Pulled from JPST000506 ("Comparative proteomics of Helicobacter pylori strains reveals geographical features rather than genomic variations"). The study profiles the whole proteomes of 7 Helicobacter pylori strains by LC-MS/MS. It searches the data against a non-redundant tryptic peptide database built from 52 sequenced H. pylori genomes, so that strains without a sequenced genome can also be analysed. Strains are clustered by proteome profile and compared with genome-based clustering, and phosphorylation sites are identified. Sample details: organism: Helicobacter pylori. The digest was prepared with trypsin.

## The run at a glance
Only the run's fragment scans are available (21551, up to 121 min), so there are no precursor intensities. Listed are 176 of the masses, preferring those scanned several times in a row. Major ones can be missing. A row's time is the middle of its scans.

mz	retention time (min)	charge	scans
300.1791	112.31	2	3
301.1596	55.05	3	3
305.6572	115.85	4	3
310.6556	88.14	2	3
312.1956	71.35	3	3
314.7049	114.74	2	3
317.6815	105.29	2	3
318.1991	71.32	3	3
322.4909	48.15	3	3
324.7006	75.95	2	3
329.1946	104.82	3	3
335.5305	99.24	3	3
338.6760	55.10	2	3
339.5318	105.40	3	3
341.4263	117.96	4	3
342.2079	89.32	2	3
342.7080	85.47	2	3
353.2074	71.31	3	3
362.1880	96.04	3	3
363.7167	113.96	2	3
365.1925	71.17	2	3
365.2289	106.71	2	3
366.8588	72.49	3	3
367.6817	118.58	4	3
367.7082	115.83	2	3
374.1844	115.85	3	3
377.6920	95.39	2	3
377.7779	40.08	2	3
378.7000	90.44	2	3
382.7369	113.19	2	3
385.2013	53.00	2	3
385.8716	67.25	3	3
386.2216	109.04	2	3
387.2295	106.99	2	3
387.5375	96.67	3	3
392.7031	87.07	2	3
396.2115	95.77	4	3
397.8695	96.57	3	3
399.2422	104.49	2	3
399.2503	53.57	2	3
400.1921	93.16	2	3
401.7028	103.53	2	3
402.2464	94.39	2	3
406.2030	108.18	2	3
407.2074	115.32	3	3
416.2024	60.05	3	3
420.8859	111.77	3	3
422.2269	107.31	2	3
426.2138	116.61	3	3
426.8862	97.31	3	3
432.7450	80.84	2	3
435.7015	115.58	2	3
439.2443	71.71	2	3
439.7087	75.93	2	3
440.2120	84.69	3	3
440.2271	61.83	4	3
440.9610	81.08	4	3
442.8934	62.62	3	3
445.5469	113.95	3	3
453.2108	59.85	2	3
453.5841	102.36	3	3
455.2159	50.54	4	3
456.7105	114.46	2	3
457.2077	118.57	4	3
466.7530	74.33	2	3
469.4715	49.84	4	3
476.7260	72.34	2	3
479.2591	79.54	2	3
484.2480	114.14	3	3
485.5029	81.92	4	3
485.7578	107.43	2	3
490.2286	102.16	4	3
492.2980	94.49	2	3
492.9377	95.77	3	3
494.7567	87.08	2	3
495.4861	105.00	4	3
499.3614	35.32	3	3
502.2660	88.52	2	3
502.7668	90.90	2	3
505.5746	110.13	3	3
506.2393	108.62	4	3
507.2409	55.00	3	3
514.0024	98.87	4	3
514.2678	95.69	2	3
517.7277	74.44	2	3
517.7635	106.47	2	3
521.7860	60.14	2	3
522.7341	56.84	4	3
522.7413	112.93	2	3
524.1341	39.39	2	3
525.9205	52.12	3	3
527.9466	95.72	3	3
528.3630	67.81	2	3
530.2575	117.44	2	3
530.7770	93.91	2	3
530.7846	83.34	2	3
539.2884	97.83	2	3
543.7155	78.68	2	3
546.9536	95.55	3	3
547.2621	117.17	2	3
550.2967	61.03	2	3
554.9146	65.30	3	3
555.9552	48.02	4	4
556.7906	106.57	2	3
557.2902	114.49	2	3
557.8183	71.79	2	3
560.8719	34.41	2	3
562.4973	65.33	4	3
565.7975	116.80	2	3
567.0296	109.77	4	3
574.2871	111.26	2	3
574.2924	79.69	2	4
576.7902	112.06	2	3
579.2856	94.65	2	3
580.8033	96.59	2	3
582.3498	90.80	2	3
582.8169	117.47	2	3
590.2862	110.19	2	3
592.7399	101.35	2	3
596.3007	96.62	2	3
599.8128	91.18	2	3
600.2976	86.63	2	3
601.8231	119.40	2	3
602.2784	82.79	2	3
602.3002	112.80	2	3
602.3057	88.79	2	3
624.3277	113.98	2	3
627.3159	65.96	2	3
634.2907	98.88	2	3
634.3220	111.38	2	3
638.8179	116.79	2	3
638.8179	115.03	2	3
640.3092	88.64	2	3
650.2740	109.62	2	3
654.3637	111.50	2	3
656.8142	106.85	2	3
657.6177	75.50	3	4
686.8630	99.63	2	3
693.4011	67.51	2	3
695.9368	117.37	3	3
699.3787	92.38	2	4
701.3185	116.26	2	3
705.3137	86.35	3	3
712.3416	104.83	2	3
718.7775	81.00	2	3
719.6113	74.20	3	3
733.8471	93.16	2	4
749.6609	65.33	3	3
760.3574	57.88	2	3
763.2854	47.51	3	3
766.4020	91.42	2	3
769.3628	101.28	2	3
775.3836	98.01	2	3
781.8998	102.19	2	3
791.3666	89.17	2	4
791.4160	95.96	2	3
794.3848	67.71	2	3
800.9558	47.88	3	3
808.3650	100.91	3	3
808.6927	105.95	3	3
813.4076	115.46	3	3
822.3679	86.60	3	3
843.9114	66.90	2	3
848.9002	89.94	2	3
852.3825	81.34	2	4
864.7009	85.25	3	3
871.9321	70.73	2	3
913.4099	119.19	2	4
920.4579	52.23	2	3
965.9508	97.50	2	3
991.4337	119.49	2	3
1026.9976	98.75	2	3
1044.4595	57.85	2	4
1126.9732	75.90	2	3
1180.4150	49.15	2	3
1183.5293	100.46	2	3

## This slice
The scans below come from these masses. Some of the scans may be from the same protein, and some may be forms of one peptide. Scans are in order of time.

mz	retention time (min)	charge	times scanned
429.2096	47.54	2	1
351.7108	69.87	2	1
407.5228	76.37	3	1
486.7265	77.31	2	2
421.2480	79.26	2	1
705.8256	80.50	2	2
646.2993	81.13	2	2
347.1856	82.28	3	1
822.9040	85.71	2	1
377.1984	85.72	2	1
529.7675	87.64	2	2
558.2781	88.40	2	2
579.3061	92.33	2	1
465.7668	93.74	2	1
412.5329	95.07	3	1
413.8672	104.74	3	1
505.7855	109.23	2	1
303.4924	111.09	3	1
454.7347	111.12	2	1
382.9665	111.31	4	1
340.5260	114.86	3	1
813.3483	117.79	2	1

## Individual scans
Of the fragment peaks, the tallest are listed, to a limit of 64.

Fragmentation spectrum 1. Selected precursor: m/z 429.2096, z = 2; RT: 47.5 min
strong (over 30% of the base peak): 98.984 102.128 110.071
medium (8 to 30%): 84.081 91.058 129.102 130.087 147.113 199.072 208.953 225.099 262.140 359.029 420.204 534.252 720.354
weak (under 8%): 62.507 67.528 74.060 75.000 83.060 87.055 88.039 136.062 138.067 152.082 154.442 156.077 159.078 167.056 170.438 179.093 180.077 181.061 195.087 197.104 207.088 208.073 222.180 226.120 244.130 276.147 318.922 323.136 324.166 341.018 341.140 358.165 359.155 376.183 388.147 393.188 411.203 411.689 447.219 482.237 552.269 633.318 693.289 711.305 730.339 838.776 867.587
Sequences that fit:
- HSVSANDK 0.99
Interpreted peaks:
y_1 147.113
y_2 262.140
y_3 376.183
y_4 447.219
y_5 534.252
y_6 633.318
y_7 720.354
b_2 225.099
b_3 324.166
b_4 411.203
b_5 482.237
b_7 711.305
y_1-H2O 129.102
y_1-NH3 130.087
y_2-H2O 244.130
y_3-NH3 359.155
b_2-H2O 207.088
b_4-H2O 393.188
b_7-H2O 693.289
a_2 197.104
precursor-H2O++ 420.204
internal SA 159.078
internal SAND 388.147
immonium K-NH3 84.081
immonium N 87.055
immonium D 88.039
immonium H 110.071

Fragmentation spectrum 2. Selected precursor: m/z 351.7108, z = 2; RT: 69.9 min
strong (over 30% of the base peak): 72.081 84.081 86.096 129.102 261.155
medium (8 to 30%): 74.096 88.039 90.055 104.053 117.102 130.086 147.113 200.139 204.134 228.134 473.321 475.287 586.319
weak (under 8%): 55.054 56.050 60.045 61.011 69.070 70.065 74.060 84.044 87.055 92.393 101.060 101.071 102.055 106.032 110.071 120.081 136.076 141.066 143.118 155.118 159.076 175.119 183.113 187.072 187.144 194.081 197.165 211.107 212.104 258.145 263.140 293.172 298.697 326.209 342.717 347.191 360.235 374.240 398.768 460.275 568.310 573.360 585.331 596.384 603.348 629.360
Sequences that fit:
- VQTIGGK 0.98
Interpreted peaks:
y_1 147.113
y_2 204.134
y_3 261.155
y_4 374.240
y_5 475.287
y_6 603.348
b_2 228.134
y_1-H2O 129.102
y_1-NH3 130.086
y_6-H2O 585.331
y_6-NH3 586.319
y_6-H2O++ 293.172
b_2-NH3 211.107
a_2 200.139
immonium V 72.081
immonium T 74.060
immonium Q-NH3 84.044
immonium K-NH3 84.081
immonium L/I 86.096
immonium Q 101.071

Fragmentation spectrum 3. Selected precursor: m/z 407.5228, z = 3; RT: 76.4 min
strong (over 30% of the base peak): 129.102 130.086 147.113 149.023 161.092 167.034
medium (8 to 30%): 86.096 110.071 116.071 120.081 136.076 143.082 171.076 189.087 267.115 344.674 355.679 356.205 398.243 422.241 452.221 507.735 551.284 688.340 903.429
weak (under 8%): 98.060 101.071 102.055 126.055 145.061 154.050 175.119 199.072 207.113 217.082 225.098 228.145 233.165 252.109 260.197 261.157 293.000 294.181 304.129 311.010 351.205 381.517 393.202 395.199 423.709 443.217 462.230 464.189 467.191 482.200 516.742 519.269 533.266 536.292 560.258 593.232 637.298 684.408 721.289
Sequences that fit:
- TSEGGTHEAGFK 0.99
Interpreted peaks:
y_1 147.113
y_2 294.181
y_3 351.205
y_4 422.241
y_5 551.284
y_6 688.340
y_6++ 344.674
y_7++ 395.199
y_8++ 423.709
y_9 903.429
y_9++ 452.221
y_10++ 516.742
y_11++ 560.258
b_2 189.087
y_1-H2O 129.102
y_1-NH3 130.086
y_9-H2O++ 443.217
y_10-H2O++ 507.735
b_2-H2O 171.076
a_2 161.092
internal SE-H2O 199.072
internal SE 217.082
immonium E 102.055
immonium H 110.071
immonium F 120.081

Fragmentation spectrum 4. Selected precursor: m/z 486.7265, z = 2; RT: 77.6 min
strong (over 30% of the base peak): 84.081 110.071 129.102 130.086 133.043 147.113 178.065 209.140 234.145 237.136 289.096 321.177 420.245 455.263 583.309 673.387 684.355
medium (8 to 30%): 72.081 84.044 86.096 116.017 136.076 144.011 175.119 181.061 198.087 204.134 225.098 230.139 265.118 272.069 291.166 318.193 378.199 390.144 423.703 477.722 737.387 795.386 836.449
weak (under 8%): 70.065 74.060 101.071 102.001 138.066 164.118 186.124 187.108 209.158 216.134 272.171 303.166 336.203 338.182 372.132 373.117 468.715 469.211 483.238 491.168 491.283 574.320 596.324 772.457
Sequences that fit:
- C(cam)QTYVSSK 0.99
Interpreted peaks:
y_1 147.113
y_2 234.145
y_3 321.177
y_4 420.245
y_5 583.309
y_6 684.355
b_2 289.096
b_3 390.144
y_1-H2O 129.102
y_1-NH3 130.086
y_2-H2O 216.134
y_3-H2O 303.166
y_7-NH3 795.386
b_2-NH3 272.069
b_3-H2O 372.132
b_3-NH3 373.117
a_1 133.043
precursor-H2O++ 477.722
immonium V 72.081
immonium T 74.060
immonium Q-NH3 84.044
immonium K-NH3 84.081
immonium Q 101.071
immonium Y 136.076

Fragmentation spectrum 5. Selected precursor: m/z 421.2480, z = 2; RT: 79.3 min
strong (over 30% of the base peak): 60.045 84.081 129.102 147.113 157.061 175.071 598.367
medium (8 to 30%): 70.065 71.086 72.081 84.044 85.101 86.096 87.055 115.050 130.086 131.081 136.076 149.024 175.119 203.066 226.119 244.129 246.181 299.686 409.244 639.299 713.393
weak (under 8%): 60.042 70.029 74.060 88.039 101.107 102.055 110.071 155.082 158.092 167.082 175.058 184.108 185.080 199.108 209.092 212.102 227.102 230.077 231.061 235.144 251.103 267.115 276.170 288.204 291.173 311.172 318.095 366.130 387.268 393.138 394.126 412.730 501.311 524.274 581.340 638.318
Sequences that fit:
- KDPNVLR 0.99
Interpreted peaks:
y_1 175.119
y_2 288.204
y_3 387.268
y_4 501.311
y_5 598.367
y_5++ 299.686
y_6 713.393
b_2 244.129
y_1-NH3 158.092
y_5-NH3 581.340
y_5-NH3++ 291.173
b_2-H2O 226.119
b_2-NH3 227.102
a_1 101.107
precursor-NH3++ 412.730
internal PNV 311.172
immonium P 70.065
immonium V 72.081
immonium K-NH3 84.081
immonium L/I 86.096
immonium N 87.055
immonium D 88.039

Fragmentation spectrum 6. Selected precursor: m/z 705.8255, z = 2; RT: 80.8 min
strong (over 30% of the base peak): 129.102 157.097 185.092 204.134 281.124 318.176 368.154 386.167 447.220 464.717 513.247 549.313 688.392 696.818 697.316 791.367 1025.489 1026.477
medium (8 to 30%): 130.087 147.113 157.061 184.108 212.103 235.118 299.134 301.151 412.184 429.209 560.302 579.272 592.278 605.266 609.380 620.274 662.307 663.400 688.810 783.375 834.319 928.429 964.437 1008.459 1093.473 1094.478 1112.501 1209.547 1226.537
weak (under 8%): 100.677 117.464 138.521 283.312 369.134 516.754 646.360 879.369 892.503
Sequences that fit:
- SPNSPHC(cam)AIENGK 0.99
Interpreted peaks:
y_1 147.113
y_2 204.134
y_3 318.176
y_4 447.220
y_5 560.302
y_7 791.367
y_8 928.429
y_8++ 464.717
y_9 1025.489
y_9++ 513.247
y_10 1112.501
y_12++ 662.307
b_2 185.092
b_3 299.134
b_4 386.167
b_6 620.274
b_9 964.437
b_10 1093.473
y_1-H2O 129.102
y_1-NH3 130.087
y_3-NH3 301.151
y_4-H2O 429.209
y_9-NH3 1008.459
y_11-NH3++ 605.266
b_3-H2O 281.124
b_4-H2O 368.154
b_8-NH3 834.319
a_2 157.097
precursor-H2O++ 696.818
precursor-NH3++ 697.316
internal PN-CO 184.108
internal PN 212.103
internal PH 235.118
internal HC(cam)A 369.134
internal PHC(cam)AI 579.272
b_10 iso1 1094.478

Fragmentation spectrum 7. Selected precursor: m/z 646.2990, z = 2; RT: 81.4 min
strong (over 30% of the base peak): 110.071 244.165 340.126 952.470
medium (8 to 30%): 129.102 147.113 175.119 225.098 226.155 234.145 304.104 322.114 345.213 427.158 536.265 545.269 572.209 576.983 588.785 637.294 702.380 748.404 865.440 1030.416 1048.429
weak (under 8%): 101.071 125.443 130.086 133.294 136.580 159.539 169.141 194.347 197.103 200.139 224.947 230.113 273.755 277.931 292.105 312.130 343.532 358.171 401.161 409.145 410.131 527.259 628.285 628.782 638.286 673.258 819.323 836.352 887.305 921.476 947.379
Sequences that fit:
- DSHSYTQQTPK 0.99
Interpreted peaks:
y_1 147.113
y_2 244.165
y_3 345.213
y_6 702.380
y_7 865.440
y_8 952.470
y_9++ 545.269
y_10++ 588.785
b_3 340.126
b_4 427.158
b_7 819.323
b_8 947.379
b_9 1048.429
y_1-H2O 129.102
y_1-NH3 130.086
y_2-H2O 226.155
y_9-H2O++ 536.265
b_3-H2O 322.114
b_4-H2O 409.145
b_5-H2O 572.209
b_6-H2O 673.258
b_7-H2O++ 401.161
b_9-H2O 1030.416
a_3 312.130
precursor-H2O++ 637.294
internal SH-CO 197.103
internal SH 225.098
internal TQ 230.113
internal TQQ 358.171
immonium Q 101.071
immonium H 110.071

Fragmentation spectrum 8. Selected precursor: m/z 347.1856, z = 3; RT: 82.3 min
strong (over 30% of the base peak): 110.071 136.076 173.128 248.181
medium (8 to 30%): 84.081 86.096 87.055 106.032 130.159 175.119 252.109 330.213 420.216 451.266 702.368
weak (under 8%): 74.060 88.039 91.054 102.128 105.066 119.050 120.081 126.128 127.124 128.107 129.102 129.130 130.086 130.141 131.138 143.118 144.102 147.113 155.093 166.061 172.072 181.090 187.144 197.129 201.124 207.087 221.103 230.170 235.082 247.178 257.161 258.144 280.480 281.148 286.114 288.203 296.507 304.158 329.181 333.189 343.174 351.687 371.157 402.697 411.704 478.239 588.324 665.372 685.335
Sequences that fit:
- SIHNHYIR 0.99
Interpreted peaks:
y_1 175.119
y_2 288.203
y_3 451.266
y_4 588.324
y_5 702.368
y_5++ 351.687
y_6++ 420.216
y_6+++ 280.480
b_2 201.124
y_5-NH3 685.335
y_5-NH3++ 343.174
y_6-NH3++ 411.704
a_2 173.128
internal HN 252.109
immonium L/I 86.096
immonium N 87.055
immonium H 110.071
immonium Y 136.076

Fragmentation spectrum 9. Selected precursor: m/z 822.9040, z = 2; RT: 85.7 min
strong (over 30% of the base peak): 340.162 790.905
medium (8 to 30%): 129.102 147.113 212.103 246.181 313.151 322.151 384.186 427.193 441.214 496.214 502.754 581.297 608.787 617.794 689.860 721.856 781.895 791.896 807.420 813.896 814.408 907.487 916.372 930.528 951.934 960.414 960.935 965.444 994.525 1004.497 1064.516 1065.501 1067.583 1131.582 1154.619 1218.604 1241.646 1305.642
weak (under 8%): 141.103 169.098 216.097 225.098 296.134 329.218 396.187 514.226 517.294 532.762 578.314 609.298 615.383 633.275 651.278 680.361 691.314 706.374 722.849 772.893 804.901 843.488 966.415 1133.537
Sequences that fit:
- TTHSSHSGGLVSTM(ox)VK 0.99
Interpreted peaks:
y_1 147.113
y_2 246.181
y_5 581.297
y_6 680.361
y_9 907.487
y_10 994.525
y_11 1131.582
y_12 1218.604
y_13 1305.642
y_14++ 721.856
b_3 340.162
b_4 427.193
b_5 514.226
b_6 651.278
b_10 965.444
b_11 1064.516
b_11++ 532.762
y_1-H2O 129.102
y_3-CH4SO 329.218
y_5-CH4SO 517.294
y_9-CH4SO 843.488
y_10-CH4SO 930.528
y_11-CH4SO 1067.583
y_12-CH4SO 1154.619
y_13-CH4SO 1241.646
y_14-CH4SO++ 689.860
b_3-H2O 322.151
b_5-H2O 496.214
b_6-H2O 633.275
b_12-H2O 1133.537
b_13-H2O++ 617.794
b_14-H2O++ 691.314
precursor-CH4SO++ 790.905
precursor-H2O++ 813.896

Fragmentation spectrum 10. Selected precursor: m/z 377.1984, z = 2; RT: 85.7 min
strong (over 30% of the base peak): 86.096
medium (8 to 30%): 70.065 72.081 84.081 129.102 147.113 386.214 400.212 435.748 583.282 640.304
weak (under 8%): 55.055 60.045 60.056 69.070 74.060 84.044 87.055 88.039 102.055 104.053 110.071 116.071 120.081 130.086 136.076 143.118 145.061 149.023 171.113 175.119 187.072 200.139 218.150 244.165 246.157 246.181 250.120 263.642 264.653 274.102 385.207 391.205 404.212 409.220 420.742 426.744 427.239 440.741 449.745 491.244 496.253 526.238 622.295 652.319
Sequences that fit:
- LGSSYAR 0.99
Interpreted peaks:
y_1 175.119
y_2 246.157
y_3 409.220
y_4 496.253
y_5 583.282
y_6 640.304
b_2 171.113
y_6-H2O 622.295
a_2 143.118
internal GS 145.061
immonium S 60.045
immonium L/I 86.096
immonium Y 136.076

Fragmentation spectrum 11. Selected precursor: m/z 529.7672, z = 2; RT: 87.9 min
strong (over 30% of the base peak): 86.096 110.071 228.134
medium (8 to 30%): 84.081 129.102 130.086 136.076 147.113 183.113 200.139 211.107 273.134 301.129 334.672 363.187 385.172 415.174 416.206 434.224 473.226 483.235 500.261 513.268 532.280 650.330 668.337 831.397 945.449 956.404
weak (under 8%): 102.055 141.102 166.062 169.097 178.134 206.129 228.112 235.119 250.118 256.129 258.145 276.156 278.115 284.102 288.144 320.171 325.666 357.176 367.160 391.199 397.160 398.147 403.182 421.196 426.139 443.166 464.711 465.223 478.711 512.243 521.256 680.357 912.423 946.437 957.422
Sequences that fit:
- LNYHPASEK 0.99
Interpreted peaks:
y_1 147.113
y_2 276.156
y_3 363.187
y_4 434.224
y_6 668.337
y_6++ 334.672
y_7 831.397
y_7++ 416.206
y_8 945.449
y_8++ 473.226
b_2 228.134
b_3 391.199
b_8 912.423
y_1-H2O 129.102
y_1-NH3 130.086
y_2-H2O 258.145
y_5-H2O 513.268
y_6-H2O 650.330
y_6-H2O++ 325.666
y_8-NH3++ 464.711
b_2-NH3 211.107
a_2 200.139
precursor-NH3++ 521.256
internal PA-CO 141.102
internal PA 169.097
internal HP 235.119
internal NY-CO 250.118
internal PAS 256.129
internal YH-CO 273.134
internal NY 278.115
internal YH 301.129
internal PASE 385.172
internal NYH 415.174
immonium K-NH3 84.081
immonium L/I 86.096
immonium E 102.055
immonium H 110.071
immonium Y 136.076

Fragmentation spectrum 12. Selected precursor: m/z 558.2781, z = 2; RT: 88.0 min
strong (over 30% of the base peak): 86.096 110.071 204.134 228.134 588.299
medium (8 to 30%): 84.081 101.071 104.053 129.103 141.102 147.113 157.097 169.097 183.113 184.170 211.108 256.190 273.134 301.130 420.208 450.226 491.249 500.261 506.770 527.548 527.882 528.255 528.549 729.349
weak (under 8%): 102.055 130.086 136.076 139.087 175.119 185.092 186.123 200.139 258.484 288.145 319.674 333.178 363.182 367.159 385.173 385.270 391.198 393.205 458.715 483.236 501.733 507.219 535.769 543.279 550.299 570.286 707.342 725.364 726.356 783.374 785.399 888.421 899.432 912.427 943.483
Compared with scan 11, this peptide measures about 57.02 Da heavier. Recurring here: scan 11's b_2, b_3 and y_1. Shifted by that mass, divided by the ion's charge: that scan's y_2 to 333.178, y_3 to 420.208, y_4 to 491.249, y_6 to 725.364, y_6++ to 363.182.
Sequences that fit:
- LNYHPASE(cam)K 0.65
- LNYHPASEK(cam) 0.10
The site of the modification is ambiguous.
Interpreted peaks, assuming the first:
y_1 147.113
y_2 333.178
y_3 420.208
y_4 491.249
y_5 588.299
y_6 725.364
y_6++ 363.182
y_7 888.421
y_8++ 501.733
b_2 228.134
b_3 391.198
b_4 528.255
b_7 783.374
y_1-H2O 129.103
y_1-NH3 130.086
y_5-H2O 570.286
y_6-H2O 707.342
b_2-NH3 211.108
a_2 200.139
a_4 500.261
internal PA-CO 141.102
internal PA 169.097
internal YH-CO 273.134
internal YH 301.130
immonium K-NH3 84.081
immonium L/I 86.096
immonium H 110.071
immonium Y 136.076

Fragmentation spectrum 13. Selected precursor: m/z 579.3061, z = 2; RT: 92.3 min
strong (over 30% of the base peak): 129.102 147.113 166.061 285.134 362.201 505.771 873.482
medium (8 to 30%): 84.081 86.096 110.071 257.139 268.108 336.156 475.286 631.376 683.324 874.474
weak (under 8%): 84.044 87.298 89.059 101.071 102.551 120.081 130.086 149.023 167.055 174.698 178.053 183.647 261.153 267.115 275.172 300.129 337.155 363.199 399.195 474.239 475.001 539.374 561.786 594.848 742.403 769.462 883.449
Sequences that fit:
- FHNQGVISQK 0.99
Interpreted peaks:
y_1 147.113
y_2 275.172
y_3 362.201
y_4 475.286
y_6 631.376
y_8 873.482
y_9++ 505.771
b_2 285.134
b_6 683.324
b_8 883.449
y_1-H2O 129.102
y_1-NH3 130.086
y_7-NH3 742.403
a_2 257.139
internal NQG 300.129
internal NQGV 399.195
immonium Q-NH3 84.044
immonium K-NH3 84.081
immonium L/I 86.096
immonium Q 101.071
immonium H 110.071
immonium F 120.081

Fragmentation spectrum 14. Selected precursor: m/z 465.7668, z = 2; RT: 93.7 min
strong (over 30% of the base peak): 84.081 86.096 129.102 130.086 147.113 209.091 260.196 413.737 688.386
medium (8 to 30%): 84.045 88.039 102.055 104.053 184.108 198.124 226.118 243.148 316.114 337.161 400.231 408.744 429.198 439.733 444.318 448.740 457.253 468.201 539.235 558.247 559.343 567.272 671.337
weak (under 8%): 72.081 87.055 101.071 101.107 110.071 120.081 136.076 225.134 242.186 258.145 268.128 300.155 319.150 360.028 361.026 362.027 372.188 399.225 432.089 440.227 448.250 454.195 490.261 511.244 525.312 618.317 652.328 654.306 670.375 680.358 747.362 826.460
Sequences that fit:
- NKEDAILK 0.99
Interpreted peaks:
y_1 147.113
y_2 260.196
y_4 444.318
y_5 559.343
y_6 688.386
y_7++ 408.744
b_2 243.148
b_3 372.188
b_5 558.247
b_6 671.337
y_1-H2O 129.102
y_1-NH3 130.086
y_2-H2O 242.186
y_6-H2O 670.375
y_7-NH3++ 400.231
b_2-H2O 225.134
b_2-NH3 226.118
b_6-NH3 654.306
a_1 87.055
precursor-NH3++ 457.253
internal KE 258.145
internal DAI 300.155
internal EDA 316.114
internal EDAI 429.198
immonium E-H2O 84.045
immonium K-NH3 84.081
immonium L/I 86.096
immonium D 88.039
immonium K 101.107
immonium E 102.055

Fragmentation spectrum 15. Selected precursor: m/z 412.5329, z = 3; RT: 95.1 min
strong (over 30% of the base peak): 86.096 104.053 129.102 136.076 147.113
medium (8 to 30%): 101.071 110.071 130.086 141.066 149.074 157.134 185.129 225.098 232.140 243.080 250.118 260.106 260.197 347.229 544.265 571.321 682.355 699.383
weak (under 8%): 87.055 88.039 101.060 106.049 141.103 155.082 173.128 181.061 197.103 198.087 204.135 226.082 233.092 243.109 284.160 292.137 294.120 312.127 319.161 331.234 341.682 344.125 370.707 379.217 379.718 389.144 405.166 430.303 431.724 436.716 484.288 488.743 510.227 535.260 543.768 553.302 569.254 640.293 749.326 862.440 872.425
Sequences that fit:
- MQNYQSHSIK 0.99
Interpreted peaks:
y_1 147.113
y_2 260.197
y_3 347.229
y_4 484.288
y_5 571.321
y_6 699.383
y_7 862.440
y_7++ 431.724
y_8++ 488.743
b_2 260.106
y_1-H2O 129.102
y_1-NH3 130.086
y_6-NH3 682.355
y_6-NH3++ 341.682
y_9-H2O++ 543.768
y_9-NH3++ 544.265
b_2-NH3 243.080
internal SH-CO 197.103
internal SH 225.098
internal QN 243.109
internal SHS-H2O 294.120
internal SHS 312.127
immonium L/I 86.096
immonium N 87.055
immonium Q 101.071
immonium M 104.053
immonium H 110.071
immonium Y 136.076

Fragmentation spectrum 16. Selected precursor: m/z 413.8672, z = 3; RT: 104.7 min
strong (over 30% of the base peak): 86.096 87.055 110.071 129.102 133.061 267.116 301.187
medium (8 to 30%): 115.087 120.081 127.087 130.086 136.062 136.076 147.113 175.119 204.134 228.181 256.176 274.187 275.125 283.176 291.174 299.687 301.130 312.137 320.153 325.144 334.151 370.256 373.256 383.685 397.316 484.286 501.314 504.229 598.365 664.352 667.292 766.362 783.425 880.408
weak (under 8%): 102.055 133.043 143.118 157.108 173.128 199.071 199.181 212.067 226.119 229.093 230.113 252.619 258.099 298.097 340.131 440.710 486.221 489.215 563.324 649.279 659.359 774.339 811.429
Sequences that fit:
- HHQTYVNNLN 0.99
Interpreted peaks:
y_1 133.061
b_2 275.125
b_4 504.229
b_4++ 252.619
b_5 667.292
b_5++ 334.151
b_6 766.362
b_6++ 383.685
b_7 880.408
b_7++ 440.710
b_4-H2O 486.221
b_5-H2O 649.279
b_5-H2O++ 325.144
b_8-NH3++ 489.215
immonium L/I 86.096
immonium N 87.055
immonium H 110.071
immonium Y 136.076

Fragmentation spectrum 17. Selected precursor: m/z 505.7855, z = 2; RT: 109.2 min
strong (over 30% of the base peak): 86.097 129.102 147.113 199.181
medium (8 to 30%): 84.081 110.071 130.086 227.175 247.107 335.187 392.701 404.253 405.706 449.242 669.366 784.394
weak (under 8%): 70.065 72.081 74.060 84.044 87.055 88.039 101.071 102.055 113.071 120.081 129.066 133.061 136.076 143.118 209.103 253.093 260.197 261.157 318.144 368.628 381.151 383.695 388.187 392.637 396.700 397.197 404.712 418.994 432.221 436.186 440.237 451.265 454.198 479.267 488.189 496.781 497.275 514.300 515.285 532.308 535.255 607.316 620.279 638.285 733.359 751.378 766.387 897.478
Sequences that fit:
- LLDHQGSLK 0.99
Interpreted peaks:
y_1 147.113
y_2 260.197
y_4 404.253
y_5 532.308
y_6 669.366
y_6++ 335.187
y_7 784.394
y_7++ 392.701
y_8 897.478
y_8++ 449.242
b_2 227.175
b_5 607.316
b_7 751.378
y_1-H2O 129.102
y_1-NH3 130.086
y_5-H2O 514.300
y_5-NH3 515.285
y_7-H2O 766.387
y_7-H2O++ 383.695
y_8-H2O++ 440.237
b_7-H2O 733.359
a_2 199.181
precursor-H2O++ 496.781
precursor-NH3++ 497.275
internal DH 253.093
internal DHQ 381.151
immonium Q-NH3 84.044
immonium K-NH3 84.081
immonium L/I 86.097
immonium D 88.039
immonium Q 101.071
immonium H 110.071

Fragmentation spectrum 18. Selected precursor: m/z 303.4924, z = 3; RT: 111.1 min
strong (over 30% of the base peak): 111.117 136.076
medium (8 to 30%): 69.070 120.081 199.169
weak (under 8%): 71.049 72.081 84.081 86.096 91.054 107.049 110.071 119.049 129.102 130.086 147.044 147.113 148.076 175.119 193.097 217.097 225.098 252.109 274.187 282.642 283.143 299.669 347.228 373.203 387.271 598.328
Sequences that fit:
- YFNHSLK 0.99
Interpreted peaks:
y_1 147.113
y_3 347.228
y_5 598.328
y_5++ 299.669
y_6++ 373.203
y_1-H2O 129.102
y_1-NH3 130.086
a_2 283.143
immonium K-NH3 84.081
immonium L/I 86.096
immonium H 110.071
immonium F 120.081
immonium Y 136.076

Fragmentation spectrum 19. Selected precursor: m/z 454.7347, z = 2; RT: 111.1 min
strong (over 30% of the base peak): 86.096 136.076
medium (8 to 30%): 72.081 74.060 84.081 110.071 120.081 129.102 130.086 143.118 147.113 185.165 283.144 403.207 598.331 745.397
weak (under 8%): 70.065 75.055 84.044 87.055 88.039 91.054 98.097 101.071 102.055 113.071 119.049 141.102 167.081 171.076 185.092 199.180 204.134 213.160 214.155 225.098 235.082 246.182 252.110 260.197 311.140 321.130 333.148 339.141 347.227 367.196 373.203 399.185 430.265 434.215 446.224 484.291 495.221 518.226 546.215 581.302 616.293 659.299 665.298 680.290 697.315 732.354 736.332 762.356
Same neutral mass as scan 18, at another charge and at about the same time. The peaks in common include that scan's y_1, y_3, y_5 and y_6++.
Sequences that fit:
- YFNHSLK 0.99
Interpreted peaks:
y_1 147.113
y_2 260.197
y_3 347.227
y_4 484.291
y_5 598.331
y_6 745.397
y_6++ 373.203
b_2 311.140
b_6 762.356
y_1-H2O 129.102
y_1-NH3 130.086
y_5-NH3 581.302
a_2 283.144
precursor-NH3++ 446.224
internal HS 225.098
internal NH 252.110
internal NHS-H2O 321.130
internal NHS 339.141
immonium K-NH3 84.081
immonium L/I 86.096
immonium N 87.055
immonium H 110.071
immonium F 120.081
immonium Y 136.076

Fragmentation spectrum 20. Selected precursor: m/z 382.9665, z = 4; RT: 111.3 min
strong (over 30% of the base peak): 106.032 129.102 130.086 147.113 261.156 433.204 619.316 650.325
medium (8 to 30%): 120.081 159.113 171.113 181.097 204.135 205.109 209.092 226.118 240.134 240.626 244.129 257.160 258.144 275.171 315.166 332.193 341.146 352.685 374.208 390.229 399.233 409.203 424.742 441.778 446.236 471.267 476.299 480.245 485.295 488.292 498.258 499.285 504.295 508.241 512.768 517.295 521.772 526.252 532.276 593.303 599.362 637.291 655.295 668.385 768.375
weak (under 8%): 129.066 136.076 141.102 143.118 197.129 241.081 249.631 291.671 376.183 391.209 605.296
Sequences that fit:
- RLSNKPTISVGDNK 0.99
Interpreted peaks:
y_1 147.113
y_2 261.156
y_3 376.183
y_4 433.204
y_5 532.276
b_4 471.267
b_5 599.362
b_7++ 399.233
y_1-H2O 129.102
y_1-NH3 130.086
y_2-NH3 244.129
b_5-NH3++ 291.671
b_7-H2O++ 390.229
internal LSN 315.166

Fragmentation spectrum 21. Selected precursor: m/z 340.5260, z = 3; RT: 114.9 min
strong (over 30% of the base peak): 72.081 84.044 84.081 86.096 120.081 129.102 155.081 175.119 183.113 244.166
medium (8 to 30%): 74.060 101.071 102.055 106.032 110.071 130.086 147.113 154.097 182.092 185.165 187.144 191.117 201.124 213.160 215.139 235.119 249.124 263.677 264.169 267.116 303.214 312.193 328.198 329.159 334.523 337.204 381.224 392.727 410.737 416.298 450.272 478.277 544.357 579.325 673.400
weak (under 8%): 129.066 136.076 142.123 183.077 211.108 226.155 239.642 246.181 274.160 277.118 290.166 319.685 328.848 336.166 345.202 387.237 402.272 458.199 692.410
Sequences that fit:
- QAFEQIKR 0.99
Interpreted peaks:
y_1 175.119
y_2 303.214
y_3 416.298
y_4 544.357
y_5 673.400
y_5++ 337.204
y_6++ 410.737
y_6+++ 274.160
y_4-NH3++ 264.169
y_5-H2O++ 328.198
b_2-H2O 182.092
b_2-NH3 183.077
b_3-H2O 329.159
b_4-H2O 458.199
a_1 101.071
precursor-H2O+++ 334.523
immonium E-H2O 84.044
immonium K-NH3 84.081
immonium L/I 86.096
immonium E 102.055
immonium F 120.081

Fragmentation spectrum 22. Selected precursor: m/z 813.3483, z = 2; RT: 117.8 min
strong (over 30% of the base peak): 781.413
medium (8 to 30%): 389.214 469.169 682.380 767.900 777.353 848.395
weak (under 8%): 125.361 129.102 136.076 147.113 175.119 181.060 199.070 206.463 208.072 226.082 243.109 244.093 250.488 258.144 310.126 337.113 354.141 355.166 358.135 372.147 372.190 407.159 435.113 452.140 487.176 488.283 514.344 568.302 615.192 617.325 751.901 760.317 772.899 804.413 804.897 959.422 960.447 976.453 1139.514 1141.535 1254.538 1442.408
Sequences that fit:
- ENQDYQAC(cam)EVNQK 0.99
Interpreted peaks:
y_1 147.113
y_3 389.214
y_4 488.283
y_5 617.325
y_6 777.353
y_7 848.395
y_8 976.453
y_9 1139.514
y_10 1254.538
b_2 244.093
b_3 372.147
b_4 487.176
y_1-H2O 129.102
y_2-NH3 258.144
y_3-NH3 372.190
y_8-NH3 959.422
b_2-H2O 226.082
b_3-H2O 354.141
b_4-H2O 469.169
internal NQ 243.109
internal NQD 358.135
internal QDY 407.159
immonium Y 136.076

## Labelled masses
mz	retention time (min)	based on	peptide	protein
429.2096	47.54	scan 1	HSVSANDK	dsbK
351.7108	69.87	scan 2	VQTIGGK	a variant or close relative of Outer membrane protein (A0A438ZIQ3)
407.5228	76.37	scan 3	TSEGGTHEAGFK	gyrB
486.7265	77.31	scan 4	C(cam)QTYVSSK	Prokaryotic metallothionein family protein (A0A7K1NYS0)
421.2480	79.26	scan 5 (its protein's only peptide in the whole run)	KDPNVLR	cdh (rests on one peptide)
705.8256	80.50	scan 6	SPNSPHC(cam)AIENGK	guaA
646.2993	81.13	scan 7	DSHSYTQQTPK	Prokaryotic metallothionein family protein (A0A7K1NYS0)
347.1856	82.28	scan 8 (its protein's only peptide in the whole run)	SIHNHYIR	tenA (rests on one peptide)
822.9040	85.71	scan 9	TTHSSHSGGLVSTM(ox)VK	hpaA
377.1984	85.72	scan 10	LGSSYAR	gyrB
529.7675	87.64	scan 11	LNYHPASEK	hpaA
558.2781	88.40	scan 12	LNYHPASE(cam)K (uncertain)	hpaA, if the peptide is right
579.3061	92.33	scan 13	FHNQGVISQK	Outer membrane protein (A0A438ZIQ3)
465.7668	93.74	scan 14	NKEDAILK	frr
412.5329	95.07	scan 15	MQNYQSHSIK	gyrB
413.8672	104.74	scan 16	HHQTYVNNLN	sodB
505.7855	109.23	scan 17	LLDHQGSLK	ABC transporter permease (A0ABD7CEK5)
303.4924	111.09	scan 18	YFNHSLK	metG
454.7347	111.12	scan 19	YFNHSLK	metG
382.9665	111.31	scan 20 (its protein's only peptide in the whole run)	RLSNKPTISVGDNK	Malonyl CoA-acyl carrier protein transacylase (A0ABD4B7J0) (rests on one peptide)
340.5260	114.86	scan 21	QAFEQIKR	Uncharacterized protein (A0AB74KMA1)
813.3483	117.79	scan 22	ENQDYQAC(cam)EVNQK	Uncharacterized protein (A0AB74KMA1)

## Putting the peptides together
- Scans 2 and 13: 2 peptides of Outer membrane protein (EC574_04840, A0A438ZIQ3) or of its close relatives.
- Scans 3, 10 and 15: 3 peptides of DNA gyrase subunit B (gyrB, P55992). These scans cover residues 1-10, 275-286 and 338-344 of its 773 residues.
- Scans 4 and 7: 2 peptides of Prokaryotic metallothionein family protein (F7218_01405, A0A7K1NYS0). These scans cover residues 48-58 and 70-77 of its 97 residues.
- Scans 9 and 11: 2 peptides of Neuraminyllactose-binding hemagglutinin (hpaA, Q48264). These scans cover residues 42-50 and 196-211 of its 260 residues. Scan 12 may belong here too.
- Scans 21 and 22: 2 peptides of Uncharacterized protein (EGM89_03280, A0AB74KMA1). These scans cover residues 93-113 of its 327 residues.